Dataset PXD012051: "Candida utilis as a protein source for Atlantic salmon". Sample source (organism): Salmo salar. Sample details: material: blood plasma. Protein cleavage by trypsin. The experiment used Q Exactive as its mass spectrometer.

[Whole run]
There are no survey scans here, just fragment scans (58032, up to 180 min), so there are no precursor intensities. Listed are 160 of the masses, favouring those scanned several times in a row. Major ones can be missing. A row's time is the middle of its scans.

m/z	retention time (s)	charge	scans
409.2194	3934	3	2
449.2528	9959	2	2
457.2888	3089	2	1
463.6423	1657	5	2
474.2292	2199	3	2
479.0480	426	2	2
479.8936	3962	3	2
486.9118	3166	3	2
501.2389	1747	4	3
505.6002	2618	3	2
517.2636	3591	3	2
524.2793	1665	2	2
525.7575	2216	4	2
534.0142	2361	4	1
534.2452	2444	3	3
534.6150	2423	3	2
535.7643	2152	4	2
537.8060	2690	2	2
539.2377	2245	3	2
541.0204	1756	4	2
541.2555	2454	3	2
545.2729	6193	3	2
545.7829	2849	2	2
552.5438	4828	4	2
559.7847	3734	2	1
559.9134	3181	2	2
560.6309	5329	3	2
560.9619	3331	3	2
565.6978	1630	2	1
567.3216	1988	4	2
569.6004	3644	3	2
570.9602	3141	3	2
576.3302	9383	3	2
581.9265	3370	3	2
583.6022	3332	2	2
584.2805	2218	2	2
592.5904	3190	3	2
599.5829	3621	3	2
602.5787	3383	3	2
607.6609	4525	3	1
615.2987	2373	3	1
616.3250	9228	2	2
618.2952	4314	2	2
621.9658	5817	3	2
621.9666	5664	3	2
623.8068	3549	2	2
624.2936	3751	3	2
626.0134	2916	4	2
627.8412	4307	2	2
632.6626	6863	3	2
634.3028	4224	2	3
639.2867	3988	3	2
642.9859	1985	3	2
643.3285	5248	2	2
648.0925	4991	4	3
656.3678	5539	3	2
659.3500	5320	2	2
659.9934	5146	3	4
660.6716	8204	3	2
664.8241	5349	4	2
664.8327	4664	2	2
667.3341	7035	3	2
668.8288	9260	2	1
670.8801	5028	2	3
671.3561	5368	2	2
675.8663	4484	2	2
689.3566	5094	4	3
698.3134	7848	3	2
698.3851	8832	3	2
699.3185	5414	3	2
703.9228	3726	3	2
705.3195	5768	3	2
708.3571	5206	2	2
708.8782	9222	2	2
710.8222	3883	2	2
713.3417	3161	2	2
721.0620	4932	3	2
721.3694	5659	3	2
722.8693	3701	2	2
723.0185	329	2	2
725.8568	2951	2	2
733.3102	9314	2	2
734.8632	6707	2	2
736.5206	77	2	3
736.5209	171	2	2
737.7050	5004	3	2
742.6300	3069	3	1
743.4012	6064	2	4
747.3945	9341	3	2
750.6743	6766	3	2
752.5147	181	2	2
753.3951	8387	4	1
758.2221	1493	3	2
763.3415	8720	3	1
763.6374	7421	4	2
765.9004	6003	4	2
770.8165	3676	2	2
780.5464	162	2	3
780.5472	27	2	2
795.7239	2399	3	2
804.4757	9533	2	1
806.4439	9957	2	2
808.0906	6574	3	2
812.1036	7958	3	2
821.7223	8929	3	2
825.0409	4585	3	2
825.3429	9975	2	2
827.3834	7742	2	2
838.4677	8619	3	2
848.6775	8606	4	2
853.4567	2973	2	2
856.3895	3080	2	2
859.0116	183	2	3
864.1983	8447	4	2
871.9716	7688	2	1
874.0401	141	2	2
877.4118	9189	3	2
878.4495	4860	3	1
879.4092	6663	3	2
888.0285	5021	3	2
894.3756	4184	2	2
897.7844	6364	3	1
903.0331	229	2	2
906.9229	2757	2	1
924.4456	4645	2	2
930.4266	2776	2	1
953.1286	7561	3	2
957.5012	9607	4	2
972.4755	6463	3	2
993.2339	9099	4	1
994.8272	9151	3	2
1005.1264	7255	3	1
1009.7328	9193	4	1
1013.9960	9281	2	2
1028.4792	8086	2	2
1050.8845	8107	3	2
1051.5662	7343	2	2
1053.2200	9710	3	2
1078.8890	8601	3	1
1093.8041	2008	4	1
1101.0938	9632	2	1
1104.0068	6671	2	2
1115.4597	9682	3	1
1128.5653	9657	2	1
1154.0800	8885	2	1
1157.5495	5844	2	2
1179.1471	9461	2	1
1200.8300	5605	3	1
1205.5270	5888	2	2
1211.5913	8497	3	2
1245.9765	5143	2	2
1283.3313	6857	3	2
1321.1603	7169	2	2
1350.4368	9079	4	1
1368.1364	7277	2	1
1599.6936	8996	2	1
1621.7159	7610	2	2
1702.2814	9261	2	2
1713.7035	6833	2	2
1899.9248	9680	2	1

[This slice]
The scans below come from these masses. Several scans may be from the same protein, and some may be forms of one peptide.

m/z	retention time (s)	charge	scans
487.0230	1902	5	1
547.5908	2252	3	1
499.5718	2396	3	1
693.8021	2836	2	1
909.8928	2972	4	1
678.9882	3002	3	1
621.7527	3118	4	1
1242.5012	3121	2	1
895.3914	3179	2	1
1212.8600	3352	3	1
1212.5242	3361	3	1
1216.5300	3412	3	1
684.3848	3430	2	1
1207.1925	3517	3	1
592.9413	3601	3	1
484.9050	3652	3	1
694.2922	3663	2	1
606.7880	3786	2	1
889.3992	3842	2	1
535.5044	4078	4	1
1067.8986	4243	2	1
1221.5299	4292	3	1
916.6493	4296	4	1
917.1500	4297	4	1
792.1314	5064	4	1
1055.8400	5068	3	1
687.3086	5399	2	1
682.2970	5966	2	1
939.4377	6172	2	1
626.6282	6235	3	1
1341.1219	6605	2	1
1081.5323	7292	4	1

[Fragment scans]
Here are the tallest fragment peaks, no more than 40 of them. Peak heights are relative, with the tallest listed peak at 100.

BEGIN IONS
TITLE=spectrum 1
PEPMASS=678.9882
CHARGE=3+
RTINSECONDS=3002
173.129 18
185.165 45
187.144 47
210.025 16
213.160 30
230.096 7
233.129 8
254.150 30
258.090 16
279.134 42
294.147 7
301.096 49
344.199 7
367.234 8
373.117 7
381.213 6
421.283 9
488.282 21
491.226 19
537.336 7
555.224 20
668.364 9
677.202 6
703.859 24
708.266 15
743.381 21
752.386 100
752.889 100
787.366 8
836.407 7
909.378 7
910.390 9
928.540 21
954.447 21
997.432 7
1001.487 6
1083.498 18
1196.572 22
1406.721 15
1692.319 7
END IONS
Peaks accounted for: 668.364 is y5, 954.447 is y8, 1083.498 is y9, 1196.572 is y10, 1406.721 is y12, 703.859 is y12++, 752.386 is y13++, 743.381 is y13-H2O++, 301.096 is b3-H2O, 373.117 is int. C[Carbamidomethyl]PD, 421.283 is int. PPII, 752.889 is y13++ isotope
Interpretation: ASC[Carbamidomethyl]PDPPIIENGDYTKEK at M+1 0.90
Protein: Complement factor H (LOC106595673, A0ABM3CBC1)

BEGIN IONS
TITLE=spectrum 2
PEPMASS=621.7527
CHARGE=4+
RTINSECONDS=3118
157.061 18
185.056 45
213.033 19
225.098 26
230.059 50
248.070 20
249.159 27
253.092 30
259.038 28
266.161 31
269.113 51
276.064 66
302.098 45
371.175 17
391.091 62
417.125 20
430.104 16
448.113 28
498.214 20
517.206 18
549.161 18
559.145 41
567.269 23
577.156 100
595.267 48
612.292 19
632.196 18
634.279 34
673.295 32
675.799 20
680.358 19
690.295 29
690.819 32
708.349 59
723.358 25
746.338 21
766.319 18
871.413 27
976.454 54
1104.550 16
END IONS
Peaks accounted for: 269.113 is y2, 766.319 is y6, 976.454 is y8, 1104.550 is y9, 276.064 is b2, 391.091 is b3, 448.113 is b4, 577.156 is b5, 430.104 is b4-H2O, 559.145 is b5-H2O, 248.070 is a2, 549.161 is a5, 302.098 is int. DGE, 371.175 is int. PIC[Carbamidomethyl], 417.125 is int. DDGE, 498.214 is int. IC[Carbamidomethyl]SH, 595.267 is int. PIC[Carbamidomethyl]SH, 708.349 is int. PIC[Carbamidomethyl]SHL
Interpretation: C[Carbamidomethyl]DDGEMQYEDHKPIC[Carbamidomethyl]SHLYS 0.90
Protein: Complement factor H (LOC106595673, A0ABM3CBC1)

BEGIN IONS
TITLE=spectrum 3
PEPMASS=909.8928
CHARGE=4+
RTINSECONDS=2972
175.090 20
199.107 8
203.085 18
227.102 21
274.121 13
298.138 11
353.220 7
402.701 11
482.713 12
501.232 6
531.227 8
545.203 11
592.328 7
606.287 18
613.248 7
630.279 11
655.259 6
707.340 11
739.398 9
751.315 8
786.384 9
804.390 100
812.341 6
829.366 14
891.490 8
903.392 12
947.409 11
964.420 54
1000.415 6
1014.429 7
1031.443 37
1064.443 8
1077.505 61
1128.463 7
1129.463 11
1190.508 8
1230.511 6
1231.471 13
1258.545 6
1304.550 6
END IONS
Peaks accounted for: 606.287 is y5, 707.340 is y6, 804.390 is y7, 402.701 is y7++, 964.420 is y8, 482.713 is y8++, 1077.505 is y9, 203.085 is b2, 274.121 is b3, 531.227 is b5, 903.392 is b8, 1031.443 is b9, 1064.443 is b20++, 1128.463 is b21++, 1230.511 is b23++, 786.384 is y7-H2O, 947.409 is y8-NH3, 1014.429 is b9-NH3, 175.090 is a2, 199.107 is int. PT, 227.102 is int. PE, 298.138 is int. PEA, 501.232 is int. QEKD, 545.203 is int. PTGC[Carbamidomethyl]E
Interpretation: AMAQEKDEQPEAGGC[Carbamidomethyl]THASEQM[Oxidation]GVLC[Carbamidomethyl]PTGC[Carbamidomethyl]ELK at M+1 0.85
Protein: Fibrinogen beta chain (LOC106578170, A0A1S3NAJ7)

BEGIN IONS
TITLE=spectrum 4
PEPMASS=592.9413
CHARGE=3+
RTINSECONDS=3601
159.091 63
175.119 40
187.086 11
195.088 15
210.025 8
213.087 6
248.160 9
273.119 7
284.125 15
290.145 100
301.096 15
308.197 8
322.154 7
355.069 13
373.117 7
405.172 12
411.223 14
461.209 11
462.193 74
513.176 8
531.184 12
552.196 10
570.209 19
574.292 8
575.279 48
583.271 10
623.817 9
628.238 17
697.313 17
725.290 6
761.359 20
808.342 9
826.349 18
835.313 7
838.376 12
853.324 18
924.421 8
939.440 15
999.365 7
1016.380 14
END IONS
Peaks accounted for: 248.160 is y2, 411.223 is y3, 583.271 is y5, 697.313 is y6, 826.349 is y7, 939.440 is y8, 623.817 is y11++, 531.184 is b5, 628.238 is b6, 725.290 is b7, 838.376 is b8, 808.342 is y7-H2O, 405.172 is y7-NH3++, 301.096 is b3-H2O, 513.176 is b5-H2O, 308.197 is int. PPI, 373.117 is int. C[Carbamidomethyl]PD
Interpretation: ASC[Carbamidomethyl]PDPPIIENGDYTK 0.99
Protein: Complement factor H (LOC106595673, A0ABM3CBC1)

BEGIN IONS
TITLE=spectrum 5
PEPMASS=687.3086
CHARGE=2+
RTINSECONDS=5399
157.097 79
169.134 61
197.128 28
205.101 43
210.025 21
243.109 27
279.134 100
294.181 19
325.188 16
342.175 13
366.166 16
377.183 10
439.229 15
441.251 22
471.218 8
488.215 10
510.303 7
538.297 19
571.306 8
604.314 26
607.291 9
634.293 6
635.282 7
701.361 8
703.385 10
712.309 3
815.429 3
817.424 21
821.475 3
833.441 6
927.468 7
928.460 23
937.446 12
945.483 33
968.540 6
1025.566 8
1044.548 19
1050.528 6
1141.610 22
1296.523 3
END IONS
Peaks accounted for: 279.134 is y2, 366.166 is y3, 243.109 is b2, 471.218 is b4
Interpretation: NQIDYTC[Carbamidomethyl]ISPY 0.99
Protein: Complement factor H (LOC106595673, A0ABM3CBC1)

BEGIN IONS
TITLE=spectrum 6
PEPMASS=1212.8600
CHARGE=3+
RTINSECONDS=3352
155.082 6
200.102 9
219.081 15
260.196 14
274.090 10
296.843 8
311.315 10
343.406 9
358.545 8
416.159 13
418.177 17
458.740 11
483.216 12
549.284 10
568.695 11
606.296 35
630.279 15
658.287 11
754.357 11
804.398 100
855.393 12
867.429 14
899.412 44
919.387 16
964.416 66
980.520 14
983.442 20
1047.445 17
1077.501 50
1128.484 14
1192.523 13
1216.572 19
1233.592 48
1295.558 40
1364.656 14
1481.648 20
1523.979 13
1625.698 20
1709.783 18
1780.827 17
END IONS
Peaks accounted for: 260.196 is y2, 606.296 is y5, 804.398 is y7, 964.416 is y8, 1077.501 is y9, 1233.592 is y11, 1364.656 is y12, 1709.783 is y15, 855.393 is y15++, 1780.827 is y16, 1295.558 is y24++, 1481.648 is y27++, 219.081 is b2, 418.177 is b4, 919.387 is b8, 1047.445 is b9, 1216.572 is y11-NH3, 155.082 is b2-CH4SO, 658.287 is b6-NH3, 983.442 is b9-CH4SO, 200.102 is int. AQ, 416.159 is int. C[Carbamidomethyl]PTG
Interpretation: AM[Oxidation]AQEKDEQPEAGGC[Carbamidomethyl]THASEQ[Deamidated]MGVLC[Carbamidomethyl]PTGC[Carbamidomethyl]ELK 0.80 or AM[Oxidation]AQEKDEQPEAGGC[Carbamidomethyl]THASEQMGVLC[Carbamidomethyl]PTGC[Carbamidomethyl]ELK at M+1 0.05
Deamidation and a 13C precursor both add about 1 Da.
Protein: Fibrinogen beta chain (LOC106578170, A0A1S3NAJ7)

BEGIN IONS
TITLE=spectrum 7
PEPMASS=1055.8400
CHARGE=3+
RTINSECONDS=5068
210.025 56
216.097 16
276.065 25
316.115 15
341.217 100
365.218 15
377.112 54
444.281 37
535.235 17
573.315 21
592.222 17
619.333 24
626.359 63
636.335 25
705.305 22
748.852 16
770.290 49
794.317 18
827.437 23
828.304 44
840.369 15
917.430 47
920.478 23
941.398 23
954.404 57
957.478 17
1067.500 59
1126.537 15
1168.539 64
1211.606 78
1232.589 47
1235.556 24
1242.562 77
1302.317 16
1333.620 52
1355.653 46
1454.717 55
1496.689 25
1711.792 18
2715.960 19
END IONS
Peaks accounted for: 365.218 is y3, 573.315 is y5, 917.430 is y8, 1232.589 is y11, 1333.620 is y12, 1496.689 is y13, 748.852 is y13++, 1711.792 is y15, 626.359 is b5, 827.437 is b7, 1242.562 is b11, 1355.653 is b12, 1454.717 is b13, 341.217 is int. QLV
Interpretation: ERQLVSNENGDLVSQYTDSLESQHAFAK 0.90
Protein: Fibrinogen beta chain (LOC106578170, A0A1S3NAJ7)

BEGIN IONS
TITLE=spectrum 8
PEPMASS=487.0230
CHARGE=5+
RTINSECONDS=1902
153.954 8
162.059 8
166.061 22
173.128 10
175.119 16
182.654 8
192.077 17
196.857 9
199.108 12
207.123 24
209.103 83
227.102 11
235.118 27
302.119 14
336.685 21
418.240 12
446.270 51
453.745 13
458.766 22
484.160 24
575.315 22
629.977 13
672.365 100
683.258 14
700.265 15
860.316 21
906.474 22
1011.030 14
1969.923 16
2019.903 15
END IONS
Peaks accounted for: 175.119 is y1, 446.270 is y4, 575.315 is y5, 672.365 is y6, 336.685 is y6++, 906.474 is y8, 453.745 is y8++, 209.103 is b2, 484.160 is b4, 199.108 is int. PE-CO, 207.123 is int. HP-CO, 227.102 is int. PE, 235.118 is int. HP
Interpretation: AHC[Carbamidomethyl]DFSTGHTC[Carbamidomethyl]IHPHPESIAR at M+1 0.90
Protein: Collagen alpha-2(I) chain isoform X1 (LOC106588939, A0A1S3Q205)

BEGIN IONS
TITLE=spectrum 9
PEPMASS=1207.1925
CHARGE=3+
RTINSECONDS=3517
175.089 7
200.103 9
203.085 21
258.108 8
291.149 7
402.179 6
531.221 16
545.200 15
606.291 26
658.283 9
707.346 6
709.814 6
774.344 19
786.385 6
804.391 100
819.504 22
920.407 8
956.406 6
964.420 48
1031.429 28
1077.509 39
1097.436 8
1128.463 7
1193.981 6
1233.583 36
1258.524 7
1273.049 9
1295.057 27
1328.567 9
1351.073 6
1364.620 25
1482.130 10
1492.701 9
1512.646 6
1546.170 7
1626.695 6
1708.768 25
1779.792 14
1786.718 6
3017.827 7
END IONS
Peaks accounted for: 606.291 is y5, 707.346 is y6, 804.391 is y7, 964.420 is y8, 1077.509 is y9, 1233.583 is y11, 1364.620 is y12, 1492.701 is y13, 1708.768 is y15, 1779.792 is y16, 1295.057 is y24++, 203.085 is b2, 402.179 is b4, 531.221 is b5, 774.344 is b7, 1031.429 is b9, 1328.567 is b12, 956.406 is b18++, 1128.463 is b21++, 1193.981 is b22++, 786.385 is y7-H2O, 175.089 is a2, 200.103 is int. AQ, 258.108 is int. QE, 545.200 is int. PTGC[Carbamidomethyl]E, 658.283 is int. PTGC[Carbamidomethyl]EL
Interpretation: AMAQEKDEQPEAGGC[Carbamidomethyl]THASEQMGVLC[Carbamidomethyl]PTGC[Carbamidomethyl]ELK 0.99
Protein: Fibrinogen beta chain (LOC106578170, A0A1S3NAJ7)

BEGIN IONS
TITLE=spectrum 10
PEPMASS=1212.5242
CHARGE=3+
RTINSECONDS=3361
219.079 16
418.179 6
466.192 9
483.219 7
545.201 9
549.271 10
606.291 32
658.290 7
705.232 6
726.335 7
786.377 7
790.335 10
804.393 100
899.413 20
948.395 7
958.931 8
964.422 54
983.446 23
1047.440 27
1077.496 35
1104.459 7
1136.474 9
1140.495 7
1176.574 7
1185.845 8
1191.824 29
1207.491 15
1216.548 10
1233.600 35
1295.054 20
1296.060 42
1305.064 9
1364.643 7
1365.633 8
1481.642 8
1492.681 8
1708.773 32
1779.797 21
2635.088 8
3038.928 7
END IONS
Relative to scan 9, the neutral mass is about 16.00 Da heavier. Shared peaks include that scan's y8, y9, y11, y12, y13, y15, y16 and y24++. Moved by the same mass, divided by the ion's charge: that scan's b2 to 219.079, b4 to 418.179, b7 to 790.335, b9 to 1047.440, b21++ to 1136.474.
Peaks accounted for: 549.271 is y4, 606.291 is y5, 804.393 is y7, 964.422 is y8, 1077.496 is y9, 1176.574 is y10, 1233.600 is y11, 1364.643 is y12, 1492.681 is y13, 1708.773 is y15, 1779.797 is y16, 958.931 is y17++, 1295.054 is y24++, 219.079 is b2, 418.179 is b4, 790.335 is b7, 1047.440 is b9, 1136.474 is b21++, 786.377 is y7-H2O, 1216.548 is y11-NH3, 483.219 is b5-CH4SO, 658.290 is b6-NH3, 983.446 is b9-CH4SO, 545.201 is int. PTGC[Carbamidomethyl]E
Interpretation: AM[Oxidation]AQEKDEQPEAGGC[Carbamidomethyl]THASEQMGVLC[Carbamidomethyl]PTGC[Carbamidomethyl]ELK 0.99
Protein: Fibrinogen beta chain (LOC106578170, A0A1S3NAJ7)

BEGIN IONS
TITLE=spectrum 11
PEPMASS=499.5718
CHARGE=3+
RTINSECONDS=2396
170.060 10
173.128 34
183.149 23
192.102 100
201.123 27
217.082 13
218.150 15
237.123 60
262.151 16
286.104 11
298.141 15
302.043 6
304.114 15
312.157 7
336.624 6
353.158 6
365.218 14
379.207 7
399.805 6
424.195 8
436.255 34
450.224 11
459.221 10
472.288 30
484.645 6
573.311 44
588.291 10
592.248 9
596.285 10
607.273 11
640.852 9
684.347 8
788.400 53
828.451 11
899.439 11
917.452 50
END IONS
Against scan 7, the neutral mass is about 1668.80 Da lighter. Recurring here: scan 7's y3, y5 and y8.
Peaks accounted for: 218.150 is y2, 365.218 is y3, 436.255 is y4, 573.311 is y5, 788.400 is y7, 917.452 is y8, 459.221 is y8++, 201.123 is y2-NH3, 684.347 is y6-NH3, 899.439 is y8-H2O, 450.224 is y8-H2O++, 237.123 is a2, 217.082 is int. TD, 286.104 is int. TDS-H2O, 304.114 is int. TDS, 353.158 is int. SQH, 424.195 is int. SQHA
Interpretation: YTDSLESQHAFAK 0.99
Protein: Fibrinogen beta chain (LOC106578170, A0A1S3NAJ7)

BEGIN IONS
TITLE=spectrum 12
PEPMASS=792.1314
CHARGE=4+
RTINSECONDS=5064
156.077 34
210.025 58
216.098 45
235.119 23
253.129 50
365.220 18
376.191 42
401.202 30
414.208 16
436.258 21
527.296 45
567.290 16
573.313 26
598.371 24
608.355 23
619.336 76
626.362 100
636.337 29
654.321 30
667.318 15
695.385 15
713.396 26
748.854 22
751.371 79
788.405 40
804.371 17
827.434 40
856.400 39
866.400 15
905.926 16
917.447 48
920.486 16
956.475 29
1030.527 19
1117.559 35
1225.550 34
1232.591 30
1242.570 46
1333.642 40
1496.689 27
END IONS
Same neutral mass as scan 7, at another charge and at about the same time. Recurring here: that scan's b11, y3, y5, y8, y11, y12, y13 and y13++.
Peaks accounted for: 365.220 is y3, 436.258 is y4, 573.313 is y5, 788.405 is y7, 917.447 is y8, 1030.527 is y9, 1117.559 is y10, 1232.591 is y11, 1333.642 is y12, 667.318 is y12++, 1496.689 is y13, 748.854 is y13++, 856.400 is y15++, 905.926 is y16++, 414.208 is b3, 527.296 is b4, 626.362 is b5, 713.396 is b6, 827.434 is b7, 956.475 is b8, 1242.570 is b11, 804.371 is y14-NH3++, 608.355 is b5-H2O, 695.385 is b6-H2O, 1225.550 is b11-NH3, 598.371 is a5, 216.098 is int. SQ
Interpretation: ERQLVSNENGDLVSQYTDSLESQHAFAK 0.99
Protein: Fibrinogen beta chain (LOC106578170, A0A1S3NAJ7)

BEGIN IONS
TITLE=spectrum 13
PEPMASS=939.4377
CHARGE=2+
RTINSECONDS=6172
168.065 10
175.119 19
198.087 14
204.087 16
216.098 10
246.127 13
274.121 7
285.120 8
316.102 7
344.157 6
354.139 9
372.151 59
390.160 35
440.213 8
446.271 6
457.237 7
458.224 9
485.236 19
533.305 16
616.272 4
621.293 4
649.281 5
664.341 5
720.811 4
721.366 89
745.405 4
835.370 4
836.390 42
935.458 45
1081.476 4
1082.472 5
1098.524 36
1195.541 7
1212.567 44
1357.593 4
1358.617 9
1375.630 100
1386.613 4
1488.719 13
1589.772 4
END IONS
Peaks accounted for: 175.119 is y1, 446.271 is y4, 533.305 is y5, 664.341 is y6, 721.366 is y7, 836.390 is y8, 935.458 is y9, 1098.524 is y10, 1212.567 is y11, 1375.630 is y12, 1488.719 is y13, 1589.772 is y14, 390.160 is b4, 1195.541 is y11-NH3, 1358.617 is y12-NH3, 372.151 is b4-H2O, 485.236 is b5-H2O, 649.281 is b6-NH3, 198.087 is int. NT-H2O, 216.098 is int. NT
Interpretation: SSNTIYNYVDGMSSALR 0.99
Protein: Fibrinogen beta chain (LOC106578170, A0A1S3NAJ7)

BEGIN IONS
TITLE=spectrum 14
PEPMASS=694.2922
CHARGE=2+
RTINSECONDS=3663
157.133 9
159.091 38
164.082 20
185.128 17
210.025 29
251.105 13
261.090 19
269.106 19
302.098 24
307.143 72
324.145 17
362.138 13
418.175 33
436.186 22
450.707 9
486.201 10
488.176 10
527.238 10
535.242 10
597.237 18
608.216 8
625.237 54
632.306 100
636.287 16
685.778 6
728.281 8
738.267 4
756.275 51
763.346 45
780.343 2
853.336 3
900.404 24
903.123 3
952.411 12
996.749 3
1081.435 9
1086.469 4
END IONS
Peaks accounted for: 307.143 is y2, 436.186 is y3, 632.306 is y5, 763.346 is y6, 900.404 is y7, 450.707 is y7++, 302.098 is b3, 488.176 is b4, 625.237 is b5, 756.275 is b6, 853.336 is b7, 1081.435 is b9, 418.175 is y3-H2O, 738.267 is b6-H2O, 597.237 is a5, 728.281 is a6, 685.778 is parent-NH3++, 269.106 is int. HM, 324.145 is int. WH, 486.201 is int. PVEC[Carbamidomethyl], 159.091 is immonium W
Interpretation: N[Deamidated]GEWHMPVEC[Carbamidomethyl]K 0.98
Protein: Complement factor H (LOC106595673, A0ABM3CBC1)

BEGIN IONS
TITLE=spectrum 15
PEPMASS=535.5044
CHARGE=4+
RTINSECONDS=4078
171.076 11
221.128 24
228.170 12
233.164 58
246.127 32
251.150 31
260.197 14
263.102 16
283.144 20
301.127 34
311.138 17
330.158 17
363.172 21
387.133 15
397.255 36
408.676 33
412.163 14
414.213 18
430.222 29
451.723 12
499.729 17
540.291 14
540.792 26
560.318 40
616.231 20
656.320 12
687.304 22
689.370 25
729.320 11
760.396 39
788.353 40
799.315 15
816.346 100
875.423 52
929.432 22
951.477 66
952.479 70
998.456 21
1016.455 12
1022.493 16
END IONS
Peaks accounted for: 260.197 is y2, 397.255 is y3, 560.318 is y4, 760.396 is y6, 875.423 is y7, 1022.493 is y8, 430.222 is b3, 687.304 is b5, 816.346 is b6, 408.676 is b6++, 929.432 is b7, 1016.455 is b8, 799.315 is b6-NH3, 998.456 is b8-H2O, 499.729 is b8-H2O++, 246.127 is a2, 788.353 is a6, 251.150 is int. HL, 263.102 is int. FD, 301.127 is int. YH, 387.133 is int. PC[Carbamidomethyl]E, 414.213 is int. YHL
Interpretation: C[Carbamidomethyl]LRPC[Carbamidomethyl]EISTFDAEYHLK 0.99
Protein: Complement factor H (LOC106595673, A0ABM3CBC1)

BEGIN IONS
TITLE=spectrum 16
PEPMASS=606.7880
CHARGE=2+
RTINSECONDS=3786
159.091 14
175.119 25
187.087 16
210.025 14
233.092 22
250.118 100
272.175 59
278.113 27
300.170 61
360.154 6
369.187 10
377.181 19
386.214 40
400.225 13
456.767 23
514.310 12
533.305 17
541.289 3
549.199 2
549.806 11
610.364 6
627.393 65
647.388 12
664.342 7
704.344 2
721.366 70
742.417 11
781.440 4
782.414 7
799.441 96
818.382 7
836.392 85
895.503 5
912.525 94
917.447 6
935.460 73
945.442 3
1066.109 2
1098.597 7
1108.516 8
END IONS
Compared with scan 13, the neutral mass is about 665.30 Da lighter. Recurring here: that scan's y1, y5, y6, y7, y8 and y9.
Peaks accounted for: 175.119 is y1, 533.305 is y5, 664.342 is y6, 721.366 is y7, 836.392 is y8, 935.460 is y9, 278.113 is b2, 377.181 is b3, 704.344 is y7-NH3, 818.382 is y8-H2O, 917.447 is y9-H2O, 360.154 is b3-NH3, 250.118 is a2
Interpretation: NYVDGMSSALR 0.99
Protein: Fibrinogen beta chain (LOC106578170, A0A1S3NAJ7)

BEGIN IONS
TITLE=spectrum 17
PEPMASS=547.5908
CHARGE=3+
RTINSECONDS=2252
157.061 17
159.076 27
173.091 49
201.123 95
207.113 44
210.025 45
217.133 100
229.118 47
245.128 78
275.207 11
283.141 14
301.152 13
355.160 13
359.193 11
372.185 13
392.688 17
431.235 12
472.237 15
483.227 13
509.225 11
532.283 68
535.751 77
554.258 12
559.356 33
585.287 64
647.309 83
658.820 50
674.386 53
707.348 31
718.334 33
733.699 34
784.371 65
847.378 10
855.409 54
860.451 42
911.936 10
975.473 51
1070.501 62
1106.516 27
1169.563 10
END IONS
Peaks accounted for: 275.207 is y2, 559.356 is y5, 674.386 is y6, 860.451 is y8, 975.473 is y9, 1106.516 is y10, 301.152 is b3, 372.185 is b4, 283.141 is b3-H2O, 355.160 is b4-NH3
Interpretation: NSVAYMDGEN[Deamidated]GNLKK 0.98
Protein: Collagen alpha-2(I) chain isoform X1 (LOC106588939, A0A1S3Q205)

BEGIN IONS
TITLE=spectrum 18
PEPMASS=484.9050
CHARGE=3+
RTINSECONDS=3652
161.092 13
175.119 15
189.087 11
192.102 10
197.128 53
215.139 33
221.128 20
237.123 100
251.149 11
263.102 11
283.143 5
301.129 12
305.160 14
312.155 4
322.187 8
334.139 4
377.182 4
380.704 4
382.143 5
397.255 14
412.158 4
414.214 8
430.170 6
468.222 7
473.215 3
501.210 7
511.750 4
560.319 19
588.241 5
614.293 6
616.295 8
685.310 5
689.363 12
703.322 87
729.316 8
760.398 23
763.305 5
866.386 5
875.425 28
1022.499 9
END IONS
Relative to scan 15, this peptide measures about 686.30 Da lighter. Recurring here: that scan's y3, y4, y6, y7 and y8.
Peaks accounted for: 397.255 is y3, 560.319 is y4, 689.363 is y5, 760.398 is y6, 380.704 is y6++, 875.425 is y7, 1022.499 is y8, 511.750 is y8++, 312.155 is b3-H2O, 215.139 is a2, 334.139 is int. FDA, 412.158 is int. EYH-H2O, 414.214 is int. YHL, 430.170 is int. EYH, 501.210 is int. AEYH
Interpretation: EISTFDAEYHLK 0.99
Protein: Complement factor H (LOC106595673, A0ABM3CBC1)

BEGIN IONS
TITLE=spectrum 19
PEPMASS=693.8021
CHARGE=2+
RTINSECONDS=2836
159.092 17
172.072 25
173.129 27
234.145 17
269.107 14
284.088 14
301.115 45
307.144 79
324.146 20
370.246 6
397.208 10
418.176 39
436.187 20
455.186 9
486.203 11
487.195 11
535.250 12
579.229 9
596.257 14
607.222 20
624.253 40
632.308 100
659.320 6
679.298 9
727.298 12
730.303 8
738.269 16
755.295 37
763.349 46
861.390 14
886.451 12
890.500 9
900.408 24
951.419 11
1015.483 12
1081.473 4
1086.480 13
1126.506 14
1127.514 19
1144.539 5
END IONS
Relative to scan 14, the neutral mass is about 0.98 Da lighter. Shared peaks include scan 14's y2, y3, y5, y6 and y7. Shifted by that mass: scan 14's b3 to 301.115, b4 to 487.195, b5 to 624.253, b6 to 755.295.
Peaks accounted for: 307.144 is y2, 436.187 is y3, 632.308 is y5, 763.349 is y6, 900.408 is y7, 1086.480 is y8, 172.072 is b2, 301.115 is b3, 487.195 is b4, 624.253 is b5, 755.295 is b6, 951.419 is b8, 418.176 is y3-H2O, 284.088 is b3-NH3, 607.222 is b5-NH3, 738.269 is b6-NH3, 596.257 is a5, 727.298 is a6, 269.107 is int. HM, 324.146 is int. WH, 455.186 is int. WHM, 486.203 is int. PVEC[Carbamidomethyl], 159.092 is immonium W
Interpretation: NGEWHMPVEC[Carbamidomethyl]K 0.99
Protein: Complement factor H (LOC106595673, A0ABM3CBC1)

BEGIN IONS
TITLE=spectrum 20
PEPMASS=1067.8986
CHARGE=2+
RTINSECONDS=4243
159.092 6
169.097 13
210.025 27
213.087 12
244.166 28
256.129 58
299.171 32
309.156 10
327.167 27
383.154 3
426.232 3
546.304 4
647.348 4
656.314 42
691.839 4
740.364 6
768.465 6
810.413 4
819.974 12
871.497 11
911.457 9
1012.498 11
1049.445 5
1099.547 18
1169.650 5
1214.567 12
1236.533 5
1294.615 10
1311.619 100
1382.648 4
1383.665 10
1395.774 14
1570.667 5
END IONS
Peaks accounted for: no assignments
Interpretation: no reliable match

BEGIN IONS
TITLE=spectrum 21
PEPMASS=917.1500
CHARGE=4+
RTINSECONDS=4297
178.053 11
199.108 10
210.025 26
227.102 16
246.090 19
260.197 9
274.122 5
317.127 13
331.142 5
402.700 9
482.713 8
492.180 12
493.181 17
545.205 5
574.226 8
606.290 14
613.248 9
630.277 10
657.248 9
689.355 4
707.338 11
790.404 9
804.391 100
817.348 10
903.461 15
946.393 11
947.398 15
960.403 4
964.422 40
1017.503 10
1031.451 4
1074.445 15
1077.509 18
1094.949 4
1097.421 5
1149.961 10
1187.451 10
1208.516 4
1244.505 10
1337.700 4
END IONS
Peaks accounted for: 260.197 is y2, 606.290 is y5, 707.338 is y6, 804.391 is y7, 402.700 is y7++, 964.422 is y8, 482.713 is y8++, 1077.509 is y9, 1244.505 is b23++, 947.398 is y8-NH3, 199.108 is int. PT, 227.102 is int. PE, 274.122 is int. LC[Carbamidomethyl], 545.205 is int. PTGC[Carbamidomethyl]E
Interpretation: GTEQEKEEQPEAGGC[Carbamidomethyl]THASEQM[Oxidation]GVLC[Carbamidomethyl]PTGC[Carbamidomethyl]ELK at M+2 0.55
Protein: a variant or close relative of Fibrinogen beta chain (LOC106578170, A0A1S3NAJ7), if the peptide is right

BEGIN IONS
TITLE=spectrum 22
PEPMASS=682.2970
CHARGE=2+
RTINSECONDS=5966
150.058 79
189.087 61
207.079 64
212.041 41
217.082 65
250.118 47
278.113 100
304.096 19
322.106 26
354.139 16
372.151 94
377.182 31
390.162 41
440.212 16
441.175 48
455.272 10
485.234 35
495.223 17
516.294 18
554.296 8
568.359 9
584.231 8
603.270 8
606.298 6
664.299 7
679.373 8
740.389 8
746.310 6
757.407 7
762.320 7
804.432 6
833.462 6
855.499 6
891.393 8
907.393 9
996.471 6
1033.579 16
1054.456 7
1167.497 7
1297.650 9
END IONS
Relative to scan 13, the neutral mass is about 514.28 Da lighter. Shared peaks include that scan's b4. Moved by the same mass: scan 13's y6 to 150.058 (y1 here), y7 to 207.079 (y2 here), y8 to 322.106 (y3 here).
Peaks accounted for: 150.058 is y1, 207.079 is y2, 322.106 is y3, 390.162 is b4, 304.096 is y3-H2O, 372.151 is b4-H2O, 485.234 is b5-H2O, 377.182 is int. NYV, 441.175 is int. YNY
Interpretation: SSNTIYNYVDGM 0.90
Protein: Fibrinogen beta chain (LOC106578170, A0A1S3NAJ7)

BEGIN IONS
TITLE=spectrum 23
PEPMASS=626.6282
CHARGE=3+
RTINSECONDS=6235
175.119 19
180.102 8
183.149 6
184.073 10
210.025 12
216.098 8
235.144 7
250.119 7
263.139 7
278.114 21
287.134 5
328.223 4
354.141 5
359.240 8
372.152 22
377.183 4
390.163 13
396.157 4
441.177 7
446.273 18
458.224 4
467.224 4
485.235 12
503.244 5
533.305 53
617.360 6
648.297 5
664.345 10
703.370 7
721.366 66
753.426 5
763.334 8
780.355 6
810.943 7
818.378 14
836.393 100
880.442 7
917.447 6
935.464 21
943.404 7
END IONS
The same neutral mass as scan 13, in a different charge state. Recurring here: that scan's b4, y1, y4, y5, y6, y7, y8 and y9.
Peaks accounted for: 175.119 is y1, 359.240 is y3, 446.273 is y4, 533.305 is y5, 664.345 is y6, 721.366 is y7, 836.393 is y8, 935.464 is y9, 390.163 is b4, 503.244 is b5, 780.355 is b7, 818.378 is y8-H2O, 917.447 is y9-H2O, 372.152 is b4-H2O, 485.235 is b5-H2O, 648.297 is b6-H2O, 763.334 is b7-NH3, 216.098 is int. NT, 235.144 is int. YV-CO, 250.119 is int. YN-CO, 263.139 is int. YV, 278.114 is int. YN, 377.183 is int. NYV, 441.177 is int. YNY
Interpretation: SSNTIYNYVDGMSSALR 0.99
Protein: Fibrinogen beta chain (LOC106578170, A0A1S3NAJ7)

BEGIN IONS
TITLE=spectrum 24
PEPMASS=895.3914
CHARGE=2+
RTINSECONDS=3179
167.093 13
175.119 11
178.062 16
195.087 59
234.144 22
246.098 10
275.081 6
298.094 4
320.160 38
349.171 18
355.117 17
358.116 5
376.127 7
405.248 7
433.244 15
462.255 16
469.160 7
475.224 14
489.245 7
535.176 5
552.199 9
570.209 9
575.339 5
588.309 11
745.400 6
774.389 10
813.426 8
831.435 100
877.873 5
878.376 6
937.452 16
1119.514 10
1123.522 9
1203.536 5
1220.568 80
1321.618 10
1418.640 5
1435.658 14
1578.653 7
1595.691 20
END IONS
Peaks accounted for: 175.119 is y1, 475.224 is y4, 588.309 is y5, 774.389 is y6, 937.452 is y7, 1123.522 is y9, 1220.568 is y10, 1321.618 is y11, 1435.658 is y12, 1595.691 is y13, 195.087 is b2, 355.117 is b3, 469.160 is b4, 570.209 is b5, 1203.536 is y10-NH3, 1418.640 is y12-NH3, 1578.653 is y13-NH3, 552.199 is b5-H2O, 167.093 is a2, 275.081 is int. C[Carbamidomethyl]N, 298.094 is int. HC[Carbamidomethyl], 358.116 is int. C[Carbamidomethyl]NT-H2O, 376.127 is int. C[Carbamidomethyl]NT
Interpretation: GHC[Carbamidomethyl]NTPGEYWLGNER 0.99
Protein: a variant or close relative of Fibrinogen beta chain (LOC106578170, A0A1S3NAJ7)

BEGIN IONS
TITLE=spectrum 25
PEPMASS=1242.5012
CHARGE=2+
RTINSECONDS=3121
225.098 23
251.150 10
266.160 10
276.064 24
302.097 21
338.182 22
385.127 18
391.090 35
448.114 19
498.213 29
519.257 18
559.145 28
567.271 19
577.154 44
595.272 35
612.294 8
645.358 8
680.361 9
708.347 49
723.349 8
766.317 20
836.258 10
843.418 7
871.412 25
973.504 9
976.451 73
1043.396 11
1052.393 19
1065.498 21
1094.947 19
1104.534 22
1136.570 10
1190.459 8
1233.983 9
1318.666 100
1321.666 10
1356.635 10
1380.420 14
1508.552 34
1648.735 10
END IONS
Same neutral mass as scan 2, in a different charge state and at about the same time. The peaks in common include scan 2's b2, b3, b4, b5, y6, y8 and y9.
Peaks accounted for: 519.257 is y4, 766.317 is y6, 976.451 is y8, 1104.534 is y9, 1356.635 is y11, 1648.735 is y13, 276.064 is b2, 391.090 is b3, 448.114 is b4, 577.154 is b5, 836.258 is b7, 1380.420 is b11, 1508.552 is b12, 612.294 is y10-H2O++, 559.145 is b5-H2O, 1043.396 is b17-NH3++, 1233.983 is parent-NH3++, 225.098 is int. SH, 251.150 is int. HL, 266.160 is int. HK, 302.097 is int. DGE, 338.182 is int. SHL, 385.127 is int. C[Carbamidomethyl]SH, 498.213 is int. IC[Carbamidomethyl]SH, 708.347 is int. PIC[Carbamidomethyl]SHL
Interpretation: C[Carbamidomethyl]DDGEMQYEDHKPIC[Carbamidomethyl]SHLYS 0.99
Protein: Complement factor H (LOC106595673, A0ABM3CBC1)

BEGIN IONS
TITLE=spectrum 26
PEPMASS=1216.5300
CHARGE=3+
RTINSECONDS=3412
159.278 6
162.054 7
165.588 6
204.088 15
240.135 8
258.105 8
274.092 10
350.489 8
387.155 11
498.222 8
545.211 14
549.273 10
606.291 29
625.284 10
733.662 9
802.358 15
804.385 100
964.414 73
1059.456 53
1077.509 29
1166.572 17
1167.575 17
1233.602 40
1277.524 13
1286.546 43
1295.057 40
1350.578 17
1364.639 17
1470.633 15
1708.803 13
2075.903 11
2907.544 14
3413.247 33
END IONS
Peaks accounted for: 549.273 is y4, 606.291 is y5, 804.385 is y7, 964.414 is y8, 1077.509 is y9, 1233.602 is y11, 1364.639 is y12, 1708.803 is y15, 1295.057 is y24++, 545.211 is b5, 802.358 is b7, 1059.456 is b9, 1470.633 is b14, 1286.546 is y24-NH3++, 1350.578 is y25-NH3++, 1277.524 is b24-NH3++
Interpretation: GTEQEKEEQPEAGGC[Carbamidomethyl]THASEQMGVLC[Carbamidomethyl]PTGC[Carbamidomethyl]ELK 0.90
Protein: a variant or close relative of Fibrinogen beta chain (LOC106578170, A0A1S3NAJ7)

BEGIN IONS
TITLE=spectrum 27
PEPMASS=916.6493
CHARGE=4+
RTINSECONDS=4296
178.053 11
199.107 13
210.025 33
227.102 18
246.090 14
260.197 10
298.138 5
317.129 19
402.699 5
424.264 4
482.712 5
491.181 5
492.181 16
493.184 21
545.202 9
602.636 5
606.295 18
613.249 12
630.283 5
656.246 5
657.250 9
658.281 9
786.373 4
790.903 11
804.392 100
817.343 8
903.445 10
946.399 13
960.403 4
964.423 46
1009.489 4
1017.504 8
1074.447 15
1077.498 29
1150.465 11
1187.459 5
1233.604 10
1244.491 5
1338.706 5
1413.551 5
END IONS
Against scan 26, this peptide measures about 16.00 Da heavier. Shared peaks include that scan's y5, y7, y8, y9 and y11.
Peaks accounted for: 260.197 is y2, 606.295 is y5, 804.392 is y7, 402.699 is y7++, 964.423 is y8, 482.712 is y8++, 1077.498 is y9, 1233.604 is y11, 1244.491 is b23++, 786.373 is y7-H2O, 946.399 is y8-H2O, 199.107 is int. PT, 227.102 is int. PE, 298.138 is int. PEA, 545.202 is int. PTGC[Carbamidomethyl]E
Interpretation: GTEQEKEEQPEAGGC[Carbamidomethyl]THASEQM[Oxidation]GVLC[Carbamidomethyl]PTGC[Carbamidomethyl]ELK 0.60
Protein: a variant or close relative of Fibrinogen beta chain (LOC106578170, A0A1S3NAJ7), if the peptide is right

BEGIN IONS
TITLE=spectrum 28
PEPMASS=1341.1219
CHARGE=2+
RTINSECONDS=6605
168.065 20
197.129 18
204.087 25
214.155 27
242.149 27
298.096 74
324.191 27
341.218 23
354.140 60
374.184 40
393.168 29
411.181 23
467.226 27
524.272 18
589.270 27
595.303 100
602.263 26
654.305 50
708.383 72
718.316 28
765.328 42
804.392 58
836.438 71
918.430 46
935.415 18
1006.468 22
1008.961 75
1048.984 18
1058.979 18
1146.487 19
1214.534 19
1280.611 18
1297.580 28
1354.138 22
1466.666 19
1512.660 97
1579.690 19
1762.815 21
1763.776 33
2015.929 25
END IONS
Peaks accounted for: 374.184 is y3, 589.270 is y5, 718.316 is y6, 918.430 is y8, 1297.580 is y11, 1512.660 is y13, 242.149 is b2, 341.218 is b3, 1763.776 is b16, 324.191 is b3-NH3, 654.305 is b6-NH3, 1214.534 is b22-NH3++, 214.155 is a2
Interpretation: QLVSNENGDLVSQYTDSLESQHAF 0.90
Protein: Fibrinogen beta chain (LOC106578170, A0A1S3NAJ7)

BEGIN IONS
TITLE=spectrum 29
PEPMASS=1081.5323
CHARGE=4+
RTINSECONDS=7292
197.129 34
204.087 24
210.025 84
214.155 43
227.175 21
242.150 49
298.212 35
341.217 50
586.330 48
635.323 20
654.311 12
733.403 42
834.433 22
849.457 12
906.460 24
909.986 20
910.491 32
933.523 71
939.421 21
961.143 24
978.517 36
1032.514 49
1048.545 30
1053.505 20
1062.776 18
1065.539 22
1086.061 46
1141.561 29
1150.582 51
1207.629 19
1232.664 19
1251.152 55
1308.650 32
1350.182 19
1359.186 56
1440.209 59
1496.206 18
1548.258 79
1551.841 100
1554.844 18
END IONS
Peaks accounted for: 586.330 is y5, 733.403 is y6, 933.523 is y8, 1048.545 is y9, 1232.664 is y11, 242.150 is b2, 341.217 is b3, 654.311 is b6-NH3, 214.155 is a2
Interpretation: QLVSNEN[Deamidated]GDLVSRYTDDLETQHVFAKEAIDTVFPSNIR at M+1 0.30 or QLVSNENGDLVSRYTDDLETQHVFAKEAIDTVFPSNIR at M+2 0.15 or QLVSNENGDLVSRYTDDLETQ[Deamidated]HVFAKEAIDTVFPSNIR at M+1 0.10
Deamidation and a 13C precursor both add about 1 Da.
Protein: a variant or close relative of Fibrinogen beta chain (LOC106578170, A0A1S3NAJ7), if the peptide is right

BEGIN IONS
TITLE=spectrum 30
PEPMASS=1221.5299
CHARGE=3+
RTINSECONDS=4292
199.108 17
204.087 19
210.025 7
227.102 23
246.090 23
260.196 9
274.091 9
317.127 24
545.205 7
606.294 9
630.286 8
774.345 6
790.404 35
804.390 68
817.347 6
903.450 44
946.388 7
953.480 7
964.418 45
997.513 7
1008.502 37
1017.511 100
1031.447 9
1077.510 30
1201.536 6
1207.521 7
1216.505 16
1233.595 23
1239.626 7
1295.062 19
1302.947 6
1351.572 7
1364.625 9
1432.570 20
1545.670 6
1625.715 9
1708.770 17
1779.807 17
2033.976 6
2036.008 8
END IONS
Peaks accounted for: 260.196 is y2, 606.294 is y5, 804.390 is y7, 964.418 is y8, 1077.510 is y9, 1233.595 is y11, 1364.625 is y12, 1708.770 is y15, 1779.807 is y16, 1295.062 is y24++, 246.090 is b2, 317.127 is b3, 817.347 is b7, 946.388 is b8, 199.108 is int. PT, 227.102 is int. PE, 545.205 is int. PTGC[Carbamidomethyl]E
Interpretation: [Carbamyl]-AMAQEKDEQPEAGGC[Carbamidomethyl]THASEQMGVLC[Carbamidomethyl]PTGC[Carbamidomethyl]ELK 0.35
Protein: Fibrinogen beta chain (LOC106578170, A0A1S3NAJ7), if the peptide is right

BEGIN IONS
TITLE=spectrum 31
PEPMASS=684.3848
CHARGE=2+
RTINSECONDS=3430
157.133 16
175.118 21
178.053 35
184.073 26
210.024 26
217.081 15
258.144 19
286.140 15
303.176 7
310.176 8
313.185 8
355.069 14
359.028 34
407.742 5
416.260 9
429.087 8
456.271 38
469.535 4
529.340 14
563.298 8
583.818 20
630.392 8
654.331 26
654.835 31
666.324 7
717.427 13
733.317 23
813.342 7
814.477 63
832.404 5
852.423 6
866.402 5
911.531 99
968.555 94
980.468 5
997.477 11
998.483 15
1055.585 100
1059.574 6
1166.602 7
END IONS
Peaks accounted for: 175.118 is y1, 303.176 is y2, 416.260 is y3, 529.340 is y4, 630.392 is y5, 717.427 is y6, 814.477 is y7, 407.742 is y7++, 911.531 is y8, 456.271 is y8++, 968.555 is y9, 1055.585 is y10, 313.185 is b3, 1166.602 is y11-NH3, 583.818 is y11-NH3++, 157.133 is a2, 286.140 is int. PST
Interpretation: LAQSGPPSTLLQR 0.99
Protein: Coagulation factor VII (LOC106574661, A0A1S3MTM9)

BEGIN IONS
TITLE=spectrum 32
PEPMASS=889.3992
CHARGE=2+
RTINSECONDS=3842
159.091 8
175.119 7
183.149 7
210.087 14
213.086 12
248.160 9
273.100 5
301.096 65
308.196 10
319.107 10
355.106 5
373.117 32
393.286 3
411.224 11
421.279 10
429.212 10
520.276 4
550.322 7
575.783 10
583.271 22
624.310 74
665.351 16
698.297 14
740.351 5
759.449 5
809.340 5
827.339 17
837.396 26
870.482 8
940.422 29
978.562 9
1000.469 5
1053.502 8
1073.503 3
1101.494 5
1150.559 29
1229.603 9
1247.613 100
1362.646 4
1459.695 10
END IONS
Relative to scan 4, the neutral mass is about 0.98 Da heavier. The peaks in common include that scan's y2, y3 and y5. Moved by the same mass, divided by the ion's charge: that scan's y6 to 698.297, y7 to 827.339, y8 to 940.422, y11++ to 624.310.
Peaks accounted for: 248.160 is y2, 411.224 is y3, 583.271 is y5, 698.297 is y6, 827.339 is y7, 940.422 is y8, 1053.502 is y9, 1150.559 is y10, 575.783 is y10++, 1247.613 is y11, 624.310 is y11++, 1362.646 is y12, 1459.695 is y13, 319.107 is b3, 1229.603 is y11-H2O, 301.096 is b3-H2O, 213.086 is int. PD, 308.196 is int. PPI, 373.117 is int. C[Carbamidomethyl]PD, 421.279 is int. PPII, 520.276 is int. PDPPI, 550.322 is int. PPIIE, 665.351 is int. PPIIEN[Deamidated]
Interpretation: ASC[Carbamidomethyl]PDPPIIEN[Deamidated]GDYTK 0.99
Protein: Complement factor H (LOC106595673, A0ABM3CBC1)

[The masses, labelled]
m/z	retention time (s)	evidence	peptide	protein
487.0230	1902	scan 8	AHC[Carbamidomethyl]DFSTGHTC[Carbamidomethyl]IHPHPESIAR at M+1	Collagen alpha-2(I) chain isoform X1 (A0A1S3Q205)
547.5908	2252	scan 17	NSVAYMDGEN[Deamidated]GNLKK	Collagen alpha-2(I) chain isoform X1 (A0A1S3Q205)
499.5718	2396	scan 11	YTDSLESQHAFAK	Fibrinogen beta chain (A0A1S3NAJ7)
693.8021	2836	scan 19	NGEWHMPVEC[Carbamidomethyl]K	Complement factor H (A0ABM3CBC1)
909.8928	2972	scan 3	AMAQEKDEQPEAGGC[Carbamidomethyl]THASEQM[Oxidation]GVLC[Carbamidomethyl]PTGC[Carbamidomethyl]ELK at M+1	Fibrinogen beta chain (A0A1S3NAJ7)
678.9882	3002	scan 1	ASC[Carbamidomethyl]PDPPIIENGDYTKEK at M+1	Complement factor H (A0ABM3CBC1)
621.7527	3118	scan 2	C[Carbamidomethyl]DDGEMQYEDHKPIC[Carbamidomethyl]SHLYS	Complement factor H (A0ABM3CBC1)
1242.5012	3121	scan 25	C[Carbamidomethyl]DDGEMQYEDHKPIC[Carbamidomethyl]SHLYS	Complement factor H (A0ABM3CBC1)
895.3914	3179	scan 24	GHC[Carbamidomethyl]NTPGEYWLGNER	a variant or close relative of Fibrinogen beta chain (A0A1S3NAJ7)
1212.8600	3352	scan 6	AM[Oxidation]AQEKDEQPEAGGC[Carbamidomethyl]THASEQ[Deamidated]MGVLC[Carbamidomethyl]PTGC[Carbamidomethyl]ELK (uncertain)	Fibrinogen beta chain (A0A1S3NAJ7)
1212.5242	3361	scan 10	AM[Oxidation]AQEKDEQPEAGGC[Carbamidomethyl]THASEQMGVLC[Carbamidomethyl]PTGC[Carbamidomethyl]ELK	Fibrinogen beta chain (A0A1S3NAJ7)
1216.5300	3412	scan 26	GTEQEKEEQPEAGGC[Carbamidomethyl]THASEQMGVLC[Carbamidomethyl]PTGC[Carbamidomethyl]ELK	a variant or close relative of Fibrinogen beta chain (A0A1S3NAJ7)
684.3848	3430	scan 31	LAQSGPPSTLLQR	Coagulation factor VII (A0A1S3MTM9)
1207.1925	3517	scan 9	AMAQEKDEQPEAGGC[Carbamidomethyl]THASEQMGVLC[Carbamidomethyl]PTGC[Carbamidomethyl]ELK	Fibrinogen beta chain (A0A1S3NAJ7)
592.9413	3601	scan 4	ASC[Carbamidomethyl]PDPPIIENGDYTK	Complement factor H (A0ABM3CBC1)
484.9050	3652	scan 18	EISTFDAEYHLK	Complement factor H (A0ABM3CBC1)
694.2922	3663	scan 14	N[Deamidated]GEWHMPVEC[Carbamidomethyl]K	Complement factor H (A0ABM3CBC1)
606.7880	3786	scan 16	NYVDGMSSALR	Fibrinogen beta chain (A0A1S3NAJ7)
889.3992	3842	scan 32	ASC[Carbamidomethyl]PDPPIIEN[Deamidated]GDYTK	Complement factor H (A0ABM3CBC1)
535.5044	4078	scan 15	C[Carbamidomethyl]LRPC[Carbamidomethyl]EISTFDAEYHLK	Complement factor H (A0ABM3CBC1)
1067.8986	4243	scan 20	unknown	-
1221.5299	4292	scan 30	[Carbamyl]-AMAQEKDEQPEAGGC[Carbamidomethyl]THASEQMGVLC[Carbamidomethyl]PTGC[Carbamidomethyl]ELK (only a guess)	Fibrinogen beta chain (A0A1S3NAJ7), if the peptide is right
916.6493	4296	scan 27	GTEQEKEEQPEAGGC[Carbamidomethyl]THASEQM[Oxidation]GVLC[Carbamidomethyl]PTGC[Carbamidomethyl]ELK (uncertain)	a variant or close relative of Fibrinogen beta chain (A0A1S3NAJ7), if the peptide is right
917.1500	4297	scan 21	GTEQEKEEQPEAGGC[Carbamidomethyl]THASEQM[Oxidation]GVLC[Carbamidomethyl]PTGC[Carbamidomethyl]ELK at M+2 (uncertain)	a variant or close relative of Fibrinogen beta chain (A0A1S3NAJ7), if the peptide is right
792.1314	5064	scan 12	ERQLVSNENGDLVSQYTDSLESQHAFAK	Fibrinogen beta chain (A0A1S3NAJ7)
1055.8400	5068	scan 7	ERQLVSNENGDLVSQYTDSLESQHAFAK	Fibrinogen beta chain (A0A1S3NAJ7)
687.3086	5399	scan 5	NQIDYTC[Carbamidomethyl]ISPY	Complement factor H (A0ABM3CBC1)
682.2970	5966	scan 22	SSNTIYNYVDGM	Fibrinogen beta chain (A0A1S3NAJ7)
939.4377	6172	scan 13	SSNTIYNYVDGMSSALR	Fibrinogen beta chain (A0A1S3NAJ7)
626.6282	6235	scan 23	SSNTIYNYVDGMSSALR	Fibrinogen beta chain (A0A1S3NAJ7)
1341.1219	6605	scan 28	QLVSNENGDLVSQYTDSLESQHAF	Fibrinogen beta chain (A0A1S3NAJ7)
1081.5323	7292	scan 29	QLVSNEN[Deamidated]GDLVSRYTDDLETQHVFAKEAIDTVFPSNIR at M+1 (only a guess)	a variant or close relative of Fibrinogen beta chain (A0A1S3NAJ7), if the peptide is right

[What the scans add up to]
- Scans 1, 2, 4, 5, 14, 15, 18, 19, 25 and 32: 7 peptides of Complement factor H (LOC106595673, A0ABM3CBC1). These scans cover residues 663-673, 684-712, 751-767 and 806-825 of its 825 residues.
- Scans 3, 6, 7, 9, 10, 11, 12, 13, 16, 22, 23, 24, 26 and 28: 9 peptides of Fibrinogen beta chain (LOC106578170, A0A1S3NAJ7) or of its close relatives. Scans 21, 27, 29 and 30 may belong here too.
- Scans 8 and 17: 2 peptides of Collagen alpha-2(I) chain isoform X1 (LOC106588939, A0A1S3Q205). These scans cover residues 1183-1203 and 1264-1278 of its 1356 residues.